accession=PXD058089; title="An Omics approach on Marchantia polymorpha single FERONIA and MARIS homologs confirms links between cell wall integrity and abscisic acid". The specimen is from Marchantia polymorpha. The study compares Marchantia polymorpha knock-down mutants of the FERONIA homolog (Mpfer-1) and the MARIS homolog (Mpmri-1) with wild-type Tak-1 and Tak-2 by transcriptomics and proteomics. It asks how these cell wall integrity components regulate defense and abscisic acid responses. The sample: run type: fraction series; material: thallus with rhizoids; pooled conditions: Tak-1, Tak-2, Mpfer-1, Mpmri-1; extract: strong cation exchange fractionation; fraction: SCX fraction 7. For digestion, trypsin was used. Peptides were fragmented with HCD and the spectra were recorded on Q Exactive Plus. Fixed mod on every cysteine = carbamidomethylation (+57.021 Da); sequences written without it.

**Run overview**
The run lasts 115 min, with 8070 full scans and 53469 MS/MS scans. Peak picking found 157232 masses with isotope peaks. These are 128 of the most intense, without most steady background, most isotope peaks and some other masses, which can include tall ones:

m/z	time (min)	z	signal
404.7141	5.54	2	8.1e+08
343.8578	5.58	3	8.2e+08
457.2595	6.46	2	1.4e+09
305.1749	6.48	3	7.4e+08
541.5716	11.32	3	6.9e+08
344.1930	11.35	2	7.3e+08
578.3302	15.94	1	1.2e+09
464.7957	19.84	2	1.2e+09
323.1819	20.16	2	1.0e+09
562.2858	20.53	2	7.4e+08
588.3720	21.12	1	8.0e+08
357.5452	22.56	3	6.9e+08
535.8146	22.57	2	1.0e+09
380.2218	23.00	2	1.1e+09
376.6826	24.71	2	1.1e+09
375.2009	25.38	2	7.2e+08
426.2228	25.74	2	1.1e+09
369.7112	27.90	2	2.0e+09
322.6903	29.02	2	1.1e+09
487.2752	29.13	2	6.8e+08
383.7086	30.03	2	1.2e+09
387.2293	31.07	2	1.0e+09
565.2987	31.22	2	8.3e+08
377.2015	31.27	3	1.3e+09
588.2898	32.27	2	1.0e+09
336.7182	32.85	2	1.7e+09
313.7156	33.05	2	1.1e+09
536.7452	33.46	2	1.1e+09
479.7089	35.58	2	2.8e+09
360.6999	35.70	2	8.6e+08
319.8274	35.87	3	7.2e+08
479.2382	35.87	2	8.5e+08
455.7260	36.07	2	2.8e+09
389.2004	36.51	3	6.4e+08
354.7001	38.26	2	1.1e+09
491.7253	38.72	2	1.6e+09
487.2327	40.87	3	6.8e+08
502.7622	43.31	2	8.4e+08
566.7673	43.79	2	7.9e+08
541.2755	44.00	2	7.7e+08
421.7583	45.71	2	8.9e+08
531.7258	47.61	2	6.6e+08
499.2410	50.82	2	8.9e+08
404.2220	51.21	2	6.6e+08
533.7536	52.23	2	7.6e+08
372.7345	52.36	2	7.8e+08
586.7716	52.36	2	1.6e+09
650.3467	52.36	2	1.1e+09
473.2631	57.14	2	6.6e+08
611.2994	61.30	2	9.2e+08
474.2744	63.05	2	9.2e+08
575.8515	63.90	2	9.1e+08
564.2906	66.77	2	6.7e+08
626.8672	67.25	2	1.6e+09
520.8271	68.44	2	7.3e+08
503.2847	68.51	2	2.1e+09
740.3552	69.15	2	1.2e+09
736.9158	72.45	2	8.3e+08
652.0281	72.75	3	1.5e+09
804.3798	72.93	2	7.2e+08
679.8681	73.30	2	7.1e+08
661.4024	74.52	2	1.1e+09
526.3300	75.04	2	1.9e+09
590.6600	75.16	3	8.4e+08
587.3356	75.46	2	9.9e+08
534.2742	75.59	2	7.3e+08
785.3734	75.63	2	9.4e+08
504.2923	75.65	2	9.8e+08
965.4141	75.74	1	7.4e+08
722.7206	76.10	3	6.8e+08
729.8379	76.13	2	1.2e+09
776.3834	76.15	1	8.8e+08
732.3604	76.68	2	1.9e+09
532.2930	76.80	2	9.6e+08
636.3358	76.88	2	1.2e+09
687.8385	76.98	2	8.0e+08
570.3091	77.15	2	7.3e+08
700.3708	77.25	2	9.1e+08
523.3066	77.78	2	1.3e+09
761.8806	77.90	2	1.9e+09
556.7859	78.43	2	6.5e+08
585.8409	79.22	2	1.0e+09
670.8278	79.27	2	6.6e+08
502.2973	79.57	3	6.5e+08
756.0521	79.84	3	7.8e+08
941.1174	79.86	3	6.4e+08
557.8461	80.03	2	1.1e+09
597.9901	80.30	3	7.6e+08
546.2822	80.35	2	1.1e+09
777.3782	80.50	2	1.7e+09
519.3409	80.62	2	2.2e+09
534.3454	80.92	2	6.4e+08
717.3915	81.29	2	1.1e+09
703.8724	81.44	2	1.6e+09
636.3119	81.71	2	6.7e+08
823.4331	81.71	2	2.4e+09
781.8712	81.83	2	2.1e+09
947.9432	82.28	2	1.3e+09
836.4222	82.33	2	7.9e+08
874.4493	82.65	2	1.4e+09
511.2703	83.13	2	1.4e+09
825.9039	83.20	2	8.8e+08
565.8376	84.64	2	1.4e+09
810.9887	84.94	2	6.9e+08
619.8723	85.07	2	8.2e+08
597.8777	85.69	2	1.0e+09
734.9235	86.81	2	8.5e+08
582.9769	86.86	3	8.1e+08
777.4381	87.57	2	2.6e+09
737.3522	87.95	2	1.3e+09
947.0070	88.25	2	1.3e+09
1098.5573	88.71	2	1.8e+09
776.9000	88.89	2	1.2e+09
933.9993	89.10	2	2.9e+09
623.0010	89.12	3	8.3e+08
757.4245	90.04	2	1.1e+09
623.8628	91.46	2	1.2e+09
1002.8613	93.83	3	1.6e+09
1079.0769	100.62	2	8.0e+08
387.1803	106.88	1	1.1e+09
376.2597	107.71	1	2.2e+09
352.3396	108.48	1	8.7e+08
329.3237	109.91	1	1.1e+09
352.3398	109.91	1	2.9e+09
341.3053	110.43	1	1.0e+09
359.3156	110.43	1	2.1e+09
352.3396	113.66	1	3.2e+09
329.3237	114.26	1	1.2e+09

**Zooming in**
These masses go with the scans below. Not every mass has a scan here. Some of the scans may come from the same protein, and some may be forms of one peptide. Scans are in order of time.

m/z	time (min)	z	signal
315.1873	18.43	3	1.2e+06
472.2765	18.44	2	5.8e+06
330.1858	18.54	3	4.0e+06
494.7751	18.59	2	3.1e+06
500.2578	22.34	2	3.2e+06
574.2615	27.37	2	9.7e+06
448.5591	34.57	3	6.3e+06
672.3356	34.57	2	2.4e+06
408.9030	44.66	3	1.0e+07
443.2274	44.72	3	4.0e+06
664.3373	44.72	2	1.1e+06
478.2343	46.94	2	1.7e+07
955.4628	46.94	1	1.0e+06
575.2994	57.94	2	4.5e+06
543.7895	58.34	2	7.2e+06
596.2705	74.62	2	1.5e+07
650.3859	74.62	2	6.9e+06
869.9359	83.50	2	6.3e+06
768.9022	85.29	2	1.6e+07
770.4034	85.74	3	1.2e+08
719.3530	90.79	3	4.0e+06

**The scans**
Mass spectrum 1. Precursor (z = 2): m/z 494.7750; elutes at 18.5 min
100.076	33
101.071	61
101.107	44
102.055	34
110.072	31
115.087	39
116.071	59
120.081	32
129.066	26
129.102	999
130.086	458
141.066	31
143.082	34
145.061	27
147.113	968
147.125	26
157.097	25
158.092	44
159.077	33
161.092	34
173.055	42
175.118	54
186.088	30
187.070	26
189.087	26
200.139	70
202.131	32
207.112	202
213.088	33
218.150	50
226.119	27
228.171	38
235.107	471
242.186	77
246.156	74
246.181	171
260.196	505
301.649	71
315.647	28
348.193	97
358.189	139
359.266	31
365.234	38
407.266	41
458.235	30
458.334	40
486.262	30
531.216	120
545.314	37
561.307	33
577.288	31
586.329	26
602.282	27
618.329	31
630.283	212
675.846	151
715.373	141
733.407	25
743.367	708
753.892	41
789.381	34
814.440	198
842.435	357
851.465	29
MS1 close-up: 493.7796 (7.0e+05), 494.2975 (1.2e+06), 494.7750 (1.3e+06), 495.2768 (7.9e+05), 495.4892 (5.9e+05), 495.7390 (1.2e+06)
Interpretation: SGDRDVLVK
Probability: 90%
Peak labels:
147.113	y1 +K
246.181	y2 +V
359.266	y3 +L
458.334	y4 +V
365.234	y6++ +RD
145.061	b2 +SG
531.216	b5 +DRD
630.283	b6 +V
315.647	b6++
743.367	b7 +L
842.435	b8 +V
129.102	y1-H2O
130.086	y1-NH3
228.171	y2-H2O
715.373	a7
814.440	a8
486.262	parent-NH3++
173.055	internal-GD
101.107	imm. K

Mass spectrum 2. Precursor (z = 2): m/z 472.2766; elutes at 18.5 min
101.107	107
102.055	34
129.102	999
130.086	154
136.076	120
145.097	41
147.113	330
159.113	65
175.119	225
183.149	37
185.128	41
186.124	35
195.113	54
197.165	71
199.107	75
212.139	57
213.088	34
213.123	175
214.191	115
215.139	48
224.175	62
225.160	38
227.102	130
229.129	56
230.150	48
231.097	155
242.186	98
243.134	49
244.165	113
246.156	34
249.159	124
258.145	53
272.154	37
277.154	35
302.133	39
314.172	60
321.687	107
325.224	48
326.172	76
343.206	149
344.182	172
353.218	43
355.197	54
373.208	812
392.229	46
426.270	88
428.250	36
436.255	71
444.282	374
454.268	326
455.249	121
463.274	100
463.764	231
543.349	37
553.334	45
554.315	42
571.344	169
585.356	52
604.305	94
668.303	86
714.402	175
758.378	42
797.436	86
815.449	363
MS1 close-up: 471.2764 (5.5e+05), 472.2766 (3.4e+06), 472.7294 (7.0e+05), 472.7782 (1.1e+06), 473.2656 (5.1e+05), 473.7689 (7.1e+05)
Interpretation: KTELVPEK
Probability: 99%
Peak labels:
147.113	y1 +K
373.208	y3 +PE
585.356	y5 +LV
714.402	y6 +E
815.449	y7 +T
230.150	b2 +KT
571.344	b5 +ELV
797.436	b7 +PE
129.102	y1-H2O
130.086	y1-NH3
258.145	y2-H2O
355.197	y3-H2O
212.139	b2-H2O
213.123	b2-NH3
454.268	b4-H2O
455.249	b4-NH3
553.334	b5-H2O
554.315	b5-NH3
101.107	a1
543.349	a5
463.274	parent-H2O++
463.764	parent-NH3++
199.107	internal-PE-CO
213.088	internal-TE-H2O
215.139	internal-EL-CO
227.102	internal-PE
231.097	internal-TE
243.134	internal-EL
326.172	internal-VPE
344.182	internal-TEL
102.055	imm. E

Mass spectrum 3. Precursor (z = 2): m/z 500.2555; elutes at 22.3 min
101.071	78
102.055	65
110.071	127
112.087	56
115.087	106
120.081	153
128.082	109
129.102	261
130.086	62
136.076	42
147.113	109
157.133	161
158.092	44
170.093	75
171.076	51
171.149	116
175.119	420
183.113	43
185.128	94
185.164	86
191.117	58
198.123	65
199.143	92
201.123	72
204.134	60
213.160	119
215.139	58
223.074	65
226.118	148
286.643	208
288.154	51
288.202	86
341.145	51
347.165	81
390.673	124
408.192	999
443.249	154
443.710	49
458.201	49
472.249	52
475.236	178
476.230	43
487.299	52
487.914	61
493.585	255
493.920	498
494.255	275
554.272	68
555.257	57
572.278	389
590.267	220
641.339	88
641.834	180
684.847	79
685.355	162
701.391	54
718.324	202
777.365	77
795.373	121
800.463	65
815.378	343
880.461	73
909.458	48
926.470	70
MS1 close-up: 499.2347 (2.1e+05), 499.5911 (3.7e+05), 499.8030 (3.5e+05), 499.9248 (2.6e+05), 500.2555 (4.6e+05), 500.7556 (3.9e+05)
Interpretation: LAPQDYHR
Probability: 99%
Peak labels:
175.119	y1 +R
475.236	y3 +YH
590.267	y4 +D
718.324	y5 +Q
815.378	y6 +P
408.192	y6++
443.710	y7++ +A
185.128	b2 +LA
158.092	y1-NH3
157.133	a2
341.145	internal-PQD
101.071	imm. Q
110.071	imm. H
112.087	imm. R-NH3
136.076	imm. Y

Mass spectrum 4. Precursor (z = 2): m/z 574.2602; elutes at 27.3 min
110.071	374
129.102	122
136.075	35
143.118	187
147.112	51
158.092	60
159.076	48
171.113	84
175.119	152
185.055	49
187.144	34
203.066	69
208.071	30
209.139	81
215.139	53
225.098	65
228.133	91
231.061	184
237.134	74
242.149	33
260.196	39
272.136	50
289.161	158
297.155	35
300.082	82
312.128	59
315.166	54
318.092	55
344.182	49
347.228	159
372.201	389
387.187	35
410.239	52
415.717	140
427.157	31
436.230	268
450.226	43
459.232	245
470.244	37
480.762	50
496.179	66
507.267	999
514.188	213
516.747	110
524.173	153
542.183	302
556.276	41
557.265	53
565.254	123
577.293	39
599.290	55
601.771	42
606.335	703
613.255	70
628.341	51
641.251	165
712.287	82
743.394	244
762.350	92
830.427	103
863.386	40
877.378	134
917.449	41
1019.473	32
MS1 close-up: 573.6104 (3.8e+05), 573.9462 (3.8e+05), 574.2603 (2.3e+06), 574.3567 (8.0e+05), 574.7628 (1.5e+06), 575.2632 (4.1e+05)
Interpretation: DDSSHVAFGGR
Probability: 99%
Peak labels:
175.119	y1 +R
289.161	y3 +GG
436.230	y4 +F
507.267	y5 +A
606.335	y6 +V
743.394	y7 +H
372.201	y7++
830.427	y8 +S
415.717	y8++
459.232	y9++ +S
516.747	y10++ +D
231.061	b2 +DD
318.092	b3 +S
542.183	b5 +SH
641.251	b6 +V
712.287	b7 +A
158.092	y1-NH3
272.136	y3-NH3
450.226	y9-H2O++
300.082	b3-H2O
524.173	b5-H2O
203.066	a2
514.188	a5
613.255	a6
565.254	parent-H2O++
143.118	internal-VA-CO
171.113	internal-VA
209.139	internal-HV-CO
225.098	internal-SH
237.134	internal-HV
312.128	internal-SSH
427.157	internal-DSSH
110.071	imm. H

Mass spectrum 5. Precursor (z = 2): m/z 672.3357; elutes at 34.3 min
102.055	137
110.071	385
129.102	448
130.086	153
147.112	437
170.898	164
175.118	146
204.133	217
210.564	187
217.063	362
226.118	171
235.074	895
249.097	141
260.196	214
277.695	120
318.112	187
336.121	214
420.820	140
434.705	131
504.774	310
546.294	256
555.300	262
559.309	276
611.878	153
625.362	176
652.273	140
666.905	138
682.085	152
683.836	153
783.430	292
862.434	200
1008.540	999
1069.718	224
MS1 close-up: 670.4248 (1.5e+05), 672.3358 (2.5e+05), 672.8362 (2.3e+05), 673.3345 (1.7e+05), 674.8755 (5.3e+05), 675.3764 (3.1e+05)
Interpretation: M(+15.99)STPQSAHDILK
Probability: 99%
Peak labels:
147.112	y1 +K
260.196	y2 +L
625.362	y5 +HDI
783.430	y7 +SA
1008.540	y9 +PQ
504.774	y9++
555.300	y10++ +T
235.074	b2 +M(+15.99)S
336.121	b3 +T
129.102	y1-H2O
130.086	y1-NH3
546.294	y10-H2O++
217.063	b2-H2O
318.112	b3-H2O
226.118	internal-PQ
110.071	imm. H

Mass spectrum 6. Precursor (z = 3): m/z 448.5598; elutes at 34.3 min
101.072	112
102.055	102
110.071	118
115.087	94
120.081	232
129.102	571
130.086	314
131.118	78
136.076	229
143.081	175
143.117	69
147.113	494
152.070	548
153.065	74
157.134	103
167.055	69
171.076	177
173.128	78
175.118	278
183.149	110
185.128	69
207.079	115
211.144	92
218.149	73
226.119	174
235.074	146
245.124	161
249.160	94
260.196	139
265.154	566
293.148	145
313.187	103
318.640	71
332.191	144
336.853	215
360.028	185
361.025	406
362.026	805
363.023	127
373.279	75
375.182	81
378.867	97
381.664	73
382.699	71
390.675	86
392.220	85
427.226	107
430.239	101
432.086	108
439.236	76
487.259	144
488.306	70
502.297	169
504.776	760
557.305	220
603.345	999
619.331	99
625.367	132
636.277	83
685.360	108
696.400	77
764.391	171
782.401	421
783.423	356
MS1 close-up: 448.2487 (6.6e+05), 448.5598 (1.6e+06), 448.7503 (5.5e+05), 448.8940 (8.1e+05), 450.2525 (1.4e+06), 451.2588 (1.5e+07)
The same neutral mass as scan 5, in a different charge state and at about the same time. Shared peaks include that scan's b2, y1, y2, y5, y7 and y9++.
Interpretation: M(+15.99)STPQSAHDILK
Probability: 99%
Peak labels:
147.113	y1 +K
260.196	y2 +L
373.279	y3 +I
488.306	y4 +D
625.367	y5 +H
313.187	y5++
696.400	y6 +A
783.423	y7 +S
392.220	y7++
504.776	y9++ +PQ
336.853	y9+++
235.074	b2 +M(+15.99)S
129.102	y1-H2O
130.086	y1-NH3
171.076	b2-CH4SO
207.079	a2
427.226	parent-CH4SO+++
101.072	imm. Q
110.071	imm. H

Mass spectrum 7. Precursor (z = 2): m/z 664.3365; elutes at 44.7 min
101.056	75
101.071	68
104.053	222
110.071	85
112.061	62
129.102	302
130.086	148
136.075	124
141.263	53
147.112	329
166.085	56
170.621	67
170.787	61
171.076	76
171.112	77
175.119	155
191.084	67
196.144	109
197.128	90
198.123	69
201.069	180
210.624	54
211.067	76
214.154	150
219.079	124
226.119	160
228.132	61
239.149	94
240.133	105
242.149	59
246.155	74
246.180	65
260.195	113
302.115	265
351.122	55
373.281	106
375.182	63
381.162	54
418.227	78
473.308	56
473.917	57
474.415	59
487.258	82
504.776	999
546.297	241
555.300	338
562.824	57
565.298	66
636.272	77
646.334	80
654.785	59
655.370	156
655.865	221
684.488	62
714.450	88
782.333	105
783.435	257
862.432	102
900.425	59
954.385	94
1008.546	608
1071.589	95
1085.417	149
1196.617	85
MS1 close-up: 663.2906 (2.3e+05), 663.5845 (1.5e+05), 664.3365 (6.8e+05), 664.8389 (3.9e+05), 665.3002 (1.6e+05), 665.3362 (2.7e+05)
Against scan 5, this peptide measures about 16.00 Da lighter. The peaks in common include scan 5's y1, y2, y7, y9, y9++ and y10++. Shifted by that mass: scan 5's b2 to 219.079.
Interpretation: MSTPQSAHDILK
Probability: 99%
Peak labels:
147.112	y1 +K
260.195	y2 +L
373.281	y3 +I
783.435	y7
1008.546	y9 +PQ
504.776	y9++
555.300	y10++ +T
1196.617	y11 +S
219.079	b2 +MS
129.102	y1-H2O
130.086	y1-NH3
546.297	y10-H2O++
201.069	b2-H2O
302.115	b3-H2O
191.084	a2
198.123	internal-PQ-CO
226.119	internal-PQ
636.272	internal-PQSAHD
101.071	imm. Q
104.053	imm. M
110.071	imm. H

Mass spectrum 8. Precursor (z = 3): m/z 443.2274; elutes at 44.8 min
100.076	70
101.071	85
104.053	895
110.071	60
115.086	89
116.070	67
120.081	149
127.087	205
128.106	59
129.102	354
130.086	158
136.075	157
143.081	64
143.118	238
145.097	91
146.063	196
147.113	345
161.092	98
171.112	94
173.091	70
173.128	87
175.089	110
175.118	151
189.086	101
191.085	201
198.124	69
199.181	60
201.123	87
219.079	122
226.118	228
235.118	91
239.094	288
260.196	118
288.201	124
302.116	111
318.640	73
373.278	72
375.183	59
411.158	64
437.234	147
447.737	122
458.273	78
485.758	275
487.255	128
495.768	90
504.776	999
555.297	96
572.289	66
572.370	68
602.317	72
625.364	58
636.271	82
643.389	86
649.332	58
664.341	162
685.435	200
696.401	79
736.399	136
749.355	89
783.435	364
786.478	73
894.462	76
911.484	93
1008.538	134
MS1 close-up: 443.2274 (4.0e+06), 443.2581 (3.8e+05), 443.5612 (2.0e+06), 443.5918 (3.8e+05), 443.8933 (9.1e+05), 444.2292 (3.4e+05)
The same neutral mass as scan 7, at another charge and at about the same time. Shared peaks include that scan's b2, y1, y2, y3, y7, y9, y9++ and y10++.
Interpretation: MSTPQSAHDILK
Probability: 99%
Peak labels:
147.113	y1 +K
260.196	y2 +L
373.278	y3 +I
625.364	y5 +HD
696.401	y6 +A
783.435	y7 +S
911.484	y8 +Q
1008.538	y9 +P
504.776	y9++
555.297	y10++ +T
219.079	b2 +MS
129.102	y1-H2O
130.086	y1-NH3
894.462	y8-NH3
447.737	y8-NH3++
495.768	y9-H2O++
302.116	b3-H2O
191.085	a2
161.092	internal-ST-CO
189.086	internal-ST
198.124	internal-PQ-CO
226.118	internal-PQ
411.158	internal-SAHD
636.271	internal-PQSAHD
101.071	imm. Q
104.053	imm. M
110.071	imm. H

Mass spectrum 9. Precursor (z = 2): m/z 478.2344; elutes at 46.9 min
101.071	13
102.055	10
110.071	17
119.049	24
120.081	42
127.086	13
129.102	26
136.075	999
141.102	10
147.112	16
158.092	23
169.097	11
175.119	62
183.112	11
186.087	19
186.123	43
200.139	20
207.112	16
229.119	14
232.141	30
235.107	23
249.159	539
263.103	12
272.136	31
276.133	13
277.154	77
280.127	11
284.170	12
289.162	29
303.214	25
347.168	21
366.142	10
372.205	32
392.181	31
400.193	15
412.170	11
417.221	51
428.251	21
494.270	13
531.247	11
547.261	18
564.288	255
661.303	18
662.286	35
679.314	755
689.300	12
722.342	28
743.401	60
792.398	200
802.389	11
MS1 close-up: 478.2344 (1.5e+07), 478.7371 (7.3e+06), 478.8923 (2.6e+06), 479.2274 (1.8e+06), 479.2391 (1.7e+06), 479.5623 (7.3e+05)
Interpretation: YLDFQNR
Probability: 99%
Peak labels:
175.119	y1 +R
289.162	y2 +N
417.221	y3 +Q
564.288	y4 +F
679.314	y5 +D
792.398	y6 +L
277.154	b2 +YL
392.181	b3 +D
158.092	y1-NH3
272.136	y2-NH3
400.193	y3-NH3
547.261	y4-NH3
661.303	y5-H2O
662.286	y5-NH3
249.159	a2
229.119	internal-LD
235.107	internal-DF-CO
263.103	internal-DF
276.133	internal-FQ
101.071	imm. Q
120.081	imm. F
136.075	imm. Y

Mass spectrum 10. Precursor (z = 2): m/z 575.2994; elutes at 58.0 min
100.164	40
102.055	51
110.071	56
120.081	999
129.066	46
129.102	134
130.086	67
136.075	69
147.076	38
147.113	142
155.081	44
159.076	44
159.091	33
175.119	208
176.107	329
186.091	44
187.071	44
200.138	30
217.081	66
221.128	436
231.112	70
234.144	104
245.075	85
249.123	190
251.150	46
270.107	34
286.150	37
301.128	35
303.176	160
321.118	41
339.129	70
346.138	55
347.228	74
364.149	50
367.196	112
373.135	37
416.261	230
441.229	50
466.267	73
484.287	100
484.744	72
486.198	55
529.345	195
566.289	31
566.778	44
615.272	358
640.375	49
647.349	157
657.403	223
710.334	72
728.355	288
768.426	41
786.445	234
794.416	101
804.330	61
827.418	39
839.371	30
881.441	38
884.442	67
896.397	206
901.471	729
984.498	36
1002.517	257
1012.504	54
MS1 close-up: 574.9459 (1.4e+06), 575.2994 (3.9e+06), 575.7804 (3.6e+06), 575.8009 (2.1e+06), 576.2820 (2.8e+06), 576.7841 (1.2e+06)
Interpretation: FTDEQLLQR
Probability: 99%
Peak labels:
175.119	y1 +R
303.176	y2 +Q
416.261	y3 +L
529.345	y4 +L
657.403	y5 +Q
786.445	y6 +E
901.471	y7 +D
1002.517	y8 +T
249.123	b2 +FT
364.149	b3 +D
286.150	y2-NH3
640.375	y5-NH3
884.442	y7-NH3
231.112	b2-H2O
346.138	b3-H2O
221.128	a2
566.289	parent-H2O++
217.081	internal-TD
245.075	internal-DE
373.135	internal-DEQ
102.055	imm. E
120.081	imm. F

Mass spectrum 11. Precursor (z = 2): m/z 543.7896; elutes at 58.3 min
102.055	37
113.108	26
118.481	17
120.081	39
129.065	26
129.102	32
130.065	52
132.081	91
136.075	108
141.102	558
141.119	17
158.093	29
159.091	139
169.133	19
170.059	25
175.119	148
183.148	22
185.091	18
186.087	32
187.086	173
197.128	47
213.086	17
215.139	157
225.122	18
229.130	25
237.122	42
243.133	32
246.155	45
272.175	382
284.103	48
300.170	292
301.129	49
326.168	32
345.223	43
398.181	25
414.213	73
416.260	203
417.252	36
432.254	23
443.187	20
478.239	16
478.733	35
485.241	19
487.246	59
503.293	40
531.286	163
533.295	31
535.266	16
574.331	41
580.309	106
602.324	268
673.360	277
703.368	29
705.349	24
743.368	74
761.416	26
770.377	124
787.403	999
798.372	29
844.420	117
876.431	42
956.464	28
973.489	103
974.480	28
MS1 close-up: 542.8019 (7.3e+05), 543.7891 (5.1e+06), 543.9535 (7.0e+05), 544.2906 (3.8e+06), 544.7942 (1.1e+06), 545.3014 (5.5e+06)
Interpretation: LWNAADAVAR
Probability: 99%
Peak labels:
175.119	y1 +R
246.155	y2 +A
345.223	y3 +V
416.260	y4 +A
531.286	y5 +D
602.324	y6 +A
673.360	y7 +A
787.403	y8 +N
973.489	y9 +W
487.246	y9++
300.170	b2 +LW
414.213	b3 +N
158.093	y1-NH3
229.130	y2-NH3
770.377	y8-NH3
956.464	y9-NH3
478.239	y9-H2O++
478.733	y9-NH3++
272.175	a2
186.087	internal-NA
301.129	internal-WN
159.091	imm. W

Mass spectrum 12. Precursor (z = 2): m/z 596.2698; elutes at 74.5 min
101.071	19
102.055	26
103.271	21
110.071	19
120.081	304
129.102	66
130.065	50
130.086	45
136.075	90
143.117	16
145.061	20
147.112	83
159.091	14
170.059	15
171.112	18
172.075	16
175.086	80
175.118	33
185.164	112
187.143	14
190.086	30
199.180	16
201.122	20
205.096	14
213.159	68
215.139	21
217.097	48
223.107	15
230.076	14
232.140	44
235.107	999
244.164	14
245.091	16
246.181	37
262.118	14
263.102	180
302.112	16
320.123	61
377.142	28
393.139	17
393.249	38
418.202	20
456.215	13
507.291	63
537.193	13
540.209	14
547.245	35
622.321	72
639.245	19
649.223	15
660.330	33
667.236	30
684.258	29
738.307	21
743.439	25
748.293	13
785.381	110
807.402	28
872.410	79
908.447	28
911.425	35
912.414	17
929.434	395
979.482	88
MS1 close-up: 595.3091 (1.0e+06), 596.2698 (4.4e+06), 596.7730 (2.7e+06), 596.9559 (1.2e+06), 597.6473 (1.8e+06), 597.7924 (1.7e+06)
Interpretation: DFGSYDNFVK
Probability: 99%
Peak labels:
147.112	y1 +K
246.181	y2 +V
393.249	y3 +F
507.291	y4 +N
622.321	y5 +D
785.381	y6 +Y
872.410	y7 +S
929.434	y8 +G
263.102	b2 +DF
320.123	b3 +G
129.102	y1-H2O
130.086	y1-NH3
911.425	y8-H2O
912.414	y8-NH3
456.215	y8-H2O++
245.091	b2-H2O
302.112	b3-H2O
667.236	b6-H2O
235.107	a2
145.061	internal-GS
205.096	internal-FG
230.076	internal-DN
262.118	internal-NF
377.142	internal-DNF
393.139	internal-YDN
540.209	internal-YDNF
120.081	imm. F
136.075	imm. Y

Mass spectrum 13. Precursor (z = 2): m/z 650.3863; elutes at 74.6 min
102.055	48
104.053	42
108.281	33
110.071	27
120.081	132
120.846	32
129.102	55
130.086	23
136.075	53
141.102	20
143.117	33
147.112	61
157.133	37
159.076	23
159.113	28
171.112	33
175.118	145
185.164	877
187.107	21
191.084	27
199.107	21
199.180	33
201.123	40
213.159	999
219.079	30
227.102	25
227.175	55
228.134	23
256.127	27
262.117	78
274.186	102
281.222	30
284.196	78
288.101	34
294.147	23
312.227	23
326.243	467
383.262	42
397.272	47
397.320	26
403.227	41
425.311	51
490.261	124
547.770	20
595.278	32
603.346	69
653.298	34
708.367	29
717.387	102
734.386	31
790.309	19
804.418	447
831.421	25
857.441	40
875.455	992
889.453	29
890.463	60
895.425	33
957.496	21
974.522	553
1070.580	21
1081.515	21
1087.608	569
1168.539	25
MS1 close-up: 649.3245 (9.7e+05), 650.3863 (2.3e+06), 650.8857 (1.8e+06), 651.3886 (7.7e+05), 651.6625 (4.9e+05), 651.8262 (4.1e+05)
Interpretation: VILVASNLSEVR
Probability: 99%
Peak labels:
175.118	y1 +R
274.186	y2 +V
403.227	y3 +E
490.261	y4 +S
603.346	y5 +L
717.387	y6 +N
804.418	y7 +S
875.455	y8 +A
974.522	y9 +V
1087.608	y10 +L
213.159	b2 +VI
326.243	b3 +L
425.311	b4 +V
857.441	y8-H2O
957.496	y9-NH3
1070.580	y10-NH3
185.164	a2
143.117	internal-VA-CO
159.076	internal-AS
171.112	internal-VA
199.180	internal-IL-CO
201.123	internal-LS
227.175	internal-IL
228.134	internal-NL
284.196	internal-LVA
102.055	imm. E

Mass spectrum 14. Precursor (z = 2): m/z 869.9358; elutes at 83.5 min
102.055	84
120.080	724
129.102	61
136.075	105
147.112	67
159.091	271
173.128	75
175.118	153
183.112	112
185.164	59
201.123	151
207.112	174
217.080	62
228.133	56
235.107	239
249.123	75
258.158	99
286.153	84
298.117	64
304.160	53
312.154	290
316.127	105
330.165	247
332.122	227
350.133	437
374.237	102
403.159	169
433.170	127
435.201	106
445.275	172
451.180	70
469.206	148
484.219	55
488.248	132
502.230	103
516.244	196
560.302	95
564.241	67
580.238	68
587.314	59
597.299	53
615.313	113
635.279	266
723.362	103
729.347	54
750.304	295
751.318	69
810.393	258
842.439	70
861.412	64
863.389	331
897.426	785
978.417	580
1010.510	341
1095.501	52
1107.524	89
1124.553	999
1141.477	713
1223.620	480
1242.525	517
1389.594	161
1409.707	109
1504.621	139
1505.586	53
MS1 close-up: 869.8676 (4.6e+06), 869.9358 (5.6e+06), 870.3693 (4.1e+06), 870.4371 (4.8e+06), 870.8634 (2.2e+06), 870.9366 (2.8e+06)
Interpretation: LSEWVNLSSYDAGGLK
Probability: 99%
Peak labels:
147.112	y1 +K
374.237	y4 +GGL
445.275	y5 +A
560.302	y6 +D
723.362	y7 +Y
810.393	y8 +S
897.426	y9 +S
1010.510	y10 +L
1124.553	y11 +N
1223.620	y12 +V
1409.707	y13 +W
201.123	b2 +LS
330.165	b3 +E
516.244	b4 +W
615.313	b5 +V
729.347	b6 +N
842.439	b7 +L
129.102	y1-H2O
1107.524	y11-NH3
183.112	b2-H2O
312.154	b3-H2O
597.299	b5-H2O
173.128	a2
488.248	a4
587.314	a5
861.412	parent-NH3++
217.080	internal-SE
228.133	internal-NL
258.158	internal-WV-CO
286.153	internal-WV
298.117	internal-EW-H2O
316.127	internal-EW
350.133	internal-YDA
403.159	internal-SEW
502.230	internal-SEWV
102.055	imm. E
136.075	imm. Y
159.091	imm. W

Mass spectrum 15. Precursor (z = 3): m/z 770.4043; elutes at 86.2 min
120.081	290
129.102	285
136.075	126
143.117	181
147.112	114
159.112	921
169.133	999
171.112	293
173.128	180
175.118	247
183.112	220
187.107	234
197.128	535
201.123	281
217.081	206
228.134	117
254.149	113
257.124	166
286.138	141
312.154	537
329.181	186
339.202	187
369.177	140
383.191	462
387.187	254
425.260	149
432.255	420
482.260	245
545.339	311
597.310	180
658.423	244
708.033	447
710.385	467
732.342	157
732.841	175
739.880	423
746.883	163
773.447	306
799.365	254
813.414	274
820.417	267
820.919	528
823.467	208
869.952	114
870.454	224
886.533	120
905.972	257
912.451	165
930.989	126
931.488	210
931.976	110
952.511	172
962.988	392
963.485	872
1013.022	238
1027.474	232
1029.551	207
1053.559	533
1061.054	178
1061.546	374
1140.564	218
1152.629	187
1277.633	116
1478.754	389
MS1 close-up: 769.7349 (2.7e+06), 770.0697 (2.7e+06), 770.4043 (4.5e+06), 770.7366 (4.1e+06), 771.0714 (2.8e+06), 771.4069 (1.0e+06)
Interpretation: VTAGVANAFPLQLDISDGDHLR
Probability: 99%
Peak labels:
175.118	y1 +R
425.260	y3 +HL
597.310	y5 +GD
799.365	y7 +SD
912.451	y8 +I
1027.474	y9 +D
1140.564	y10 +L
1478.754	y13 +PLQ
739.880	y13++
813.414	y14++ +F
201.123	b2 +VT
329.181	b4 +AG
183.112	b2-H2O
254.149	b3-H2O
173.128	a2
228.134	internal-AGV
257.124	internal-ANA
339.202	internal-PLQ
120.081	imm. F
Likely interfering peptide: SVPVDAVFSKDEM(+15.99)IDIIGVTR, 3+, precursor 769.74. Ions: b2 187.107, y4 432.255, y5 545.339, y6 658.423, y7 773.447, y8 886.533, y11 1277.633

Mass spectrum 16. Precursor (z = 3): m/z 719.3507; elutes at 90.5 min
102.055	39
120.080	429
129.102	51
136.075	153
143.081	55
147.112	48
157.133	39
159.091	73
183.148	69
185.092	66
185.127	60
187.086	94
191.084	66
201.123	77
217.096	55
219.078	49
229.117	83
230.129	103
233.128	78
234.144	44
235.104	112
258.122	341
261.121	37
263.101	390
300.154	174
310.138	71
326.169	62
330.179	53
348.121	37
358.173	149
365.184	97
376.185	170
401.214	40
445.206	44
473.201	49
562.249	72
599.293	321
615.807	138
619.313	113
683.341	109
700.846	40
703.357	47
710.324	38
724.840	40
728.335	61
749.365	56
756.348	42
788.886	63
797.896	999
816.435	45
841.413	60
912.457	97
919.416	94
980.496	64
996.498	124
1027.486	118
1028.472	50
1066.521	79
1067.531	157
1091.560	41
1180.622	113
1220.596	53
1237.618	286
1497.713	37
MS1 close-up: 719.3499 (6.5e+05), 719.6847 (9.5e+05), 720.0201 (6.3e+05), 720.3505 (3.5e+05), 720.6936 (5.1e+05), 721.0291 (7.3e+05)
Interpretation: FDLADPPYPLDALEPHMSK
Probability: 99%
Peak labels:
147.112	y1 +K
234.144	y2 +S
365.184	y3 +M
599.293	y5 +PH
300.154	y5++
728.335	y6 +E
841.413	y7 +L
912.457	y8 +A
1027.486	y9 +D
1237.618	y11 +PL
619.313	y11++
700.846	y12++ +Y
749.365	y13++ +P
797.896	y14++ +P
263.101	b2 +FD
376.185	b3 +L
562.249	b5 +AD
756.348	b7 +PP
919.416	b8 +Y
129.102	y1-H2O
710.324	y6-H2O
1220.596	y11-NH3
788.886	y14-H2O++
358.173	b3-H2O
235.104	a2
157.133	internal-LA-CO
185.127	internal-LA
191.084	internal-MS-CO
201.123	internal-DL-CO
219.078	internal-MS
229.117	internal-DL
233.128	internal-PY-CO
261.121	internal-PY
310.138	internal-DPP
326.169	internal-PLD
473.201	internal-DPPY
683.341	internal-PPYPLD
102.055	imm. E
120.080	imm. F
136.075	imm. Y

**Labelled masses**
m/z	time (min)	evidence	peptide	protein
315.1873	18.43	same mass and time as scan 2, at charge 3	KTELVPEK	Uncharacterized protein (A0A176WU26)
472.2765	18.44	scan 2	KTELVPEK	Uncharacterized protein (A0A176WU26)
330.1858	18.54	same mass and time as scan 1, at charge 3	SGDRDVLVK	PSD2
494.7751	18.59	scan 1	SGDRDVLVK	PSD2
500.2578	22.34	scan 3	LAPQDYHR	PSD2
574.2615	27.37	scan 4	DDSSHVAFGGR	Ion transport domain-containing protein (A0A176W9B8)
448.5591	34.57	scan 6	M(+15.99)STPQSAHDILK	PSD2
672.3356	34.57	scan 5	M(+15.99)STPQSAHDILK	PSD2
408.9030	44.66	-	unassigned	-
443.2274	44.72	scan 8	MSTPQSAHDILK	PSD2
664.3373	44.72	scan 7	MSTPQSAHDILK	PSD2
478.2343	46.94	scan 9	YLDFQNR	superoxide dismutase (A0A176VP84)
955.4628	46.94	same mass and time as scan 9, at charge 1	YLDFQNR	superoxide dismutase (A0A176VP84)
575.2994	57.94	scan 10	FTDEQLLQR	DUF6817 domain-containing protein (A0A176VJI5)
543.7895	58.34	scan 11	LWNAADAVAR	DUF6817 domain-containing protein (A0A176VJI5)
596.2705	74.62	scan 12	DFGSYDNFVK	superoxide dismutase (A0A176VP84)
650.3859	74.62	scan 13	VILVASNLSEVR	Ion transport domain-containing protein (A0A176W9B8)
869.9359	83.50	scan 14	LSEWVNLSSYDAGGLK	PSD2
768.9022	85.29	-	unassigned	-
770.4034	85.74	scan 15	VTAGVANAFPLQLDISDGDHLR	Uncharacterized protein (A0A176WU26)
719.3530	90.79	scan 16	FDLADPPYPLDALEPHMSK	superoxide dismutase (A0A176VP84)

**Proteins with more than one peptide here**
- Scans 1, 3, 5, 6, 7, 8 and 14: 4 peptides of Phosphatidylserine decarboxylase proenzyme 2 (PSD2, A0A2R6WR80). These scans cover residues 256-264, 316-331, 394-405 and 505-512 of its 698 residues.
- Scans 2 and 15: 2 peptides of Uncharacterized protein (AXG93_3524s1170, A0A176WU26). These scans cover residues 685-706 and 946-953 of its 1111 residues.
- Scans 4 and 13: 2 peptides of Ion transport domain-containing protein (AXG93_509s1530, A0A176W9B8). These scans cover residues 22-32 and 204-215 of its 753 residues.
- Scans 9, 12 and 16: 3 peptides of superoxide dismutase (AXG93_2550s1230, A0A176VP84). These scans cover residues 44-62, 146-155 and 251-257 of its 1035 residues.
- Scans 10 and 11: 2 peptides of DUF6817 domain-containing protein (AXG93_1520s1090, A0A176VJI5). These scans cover residues 75-84 and 143-151 of its 486 residues.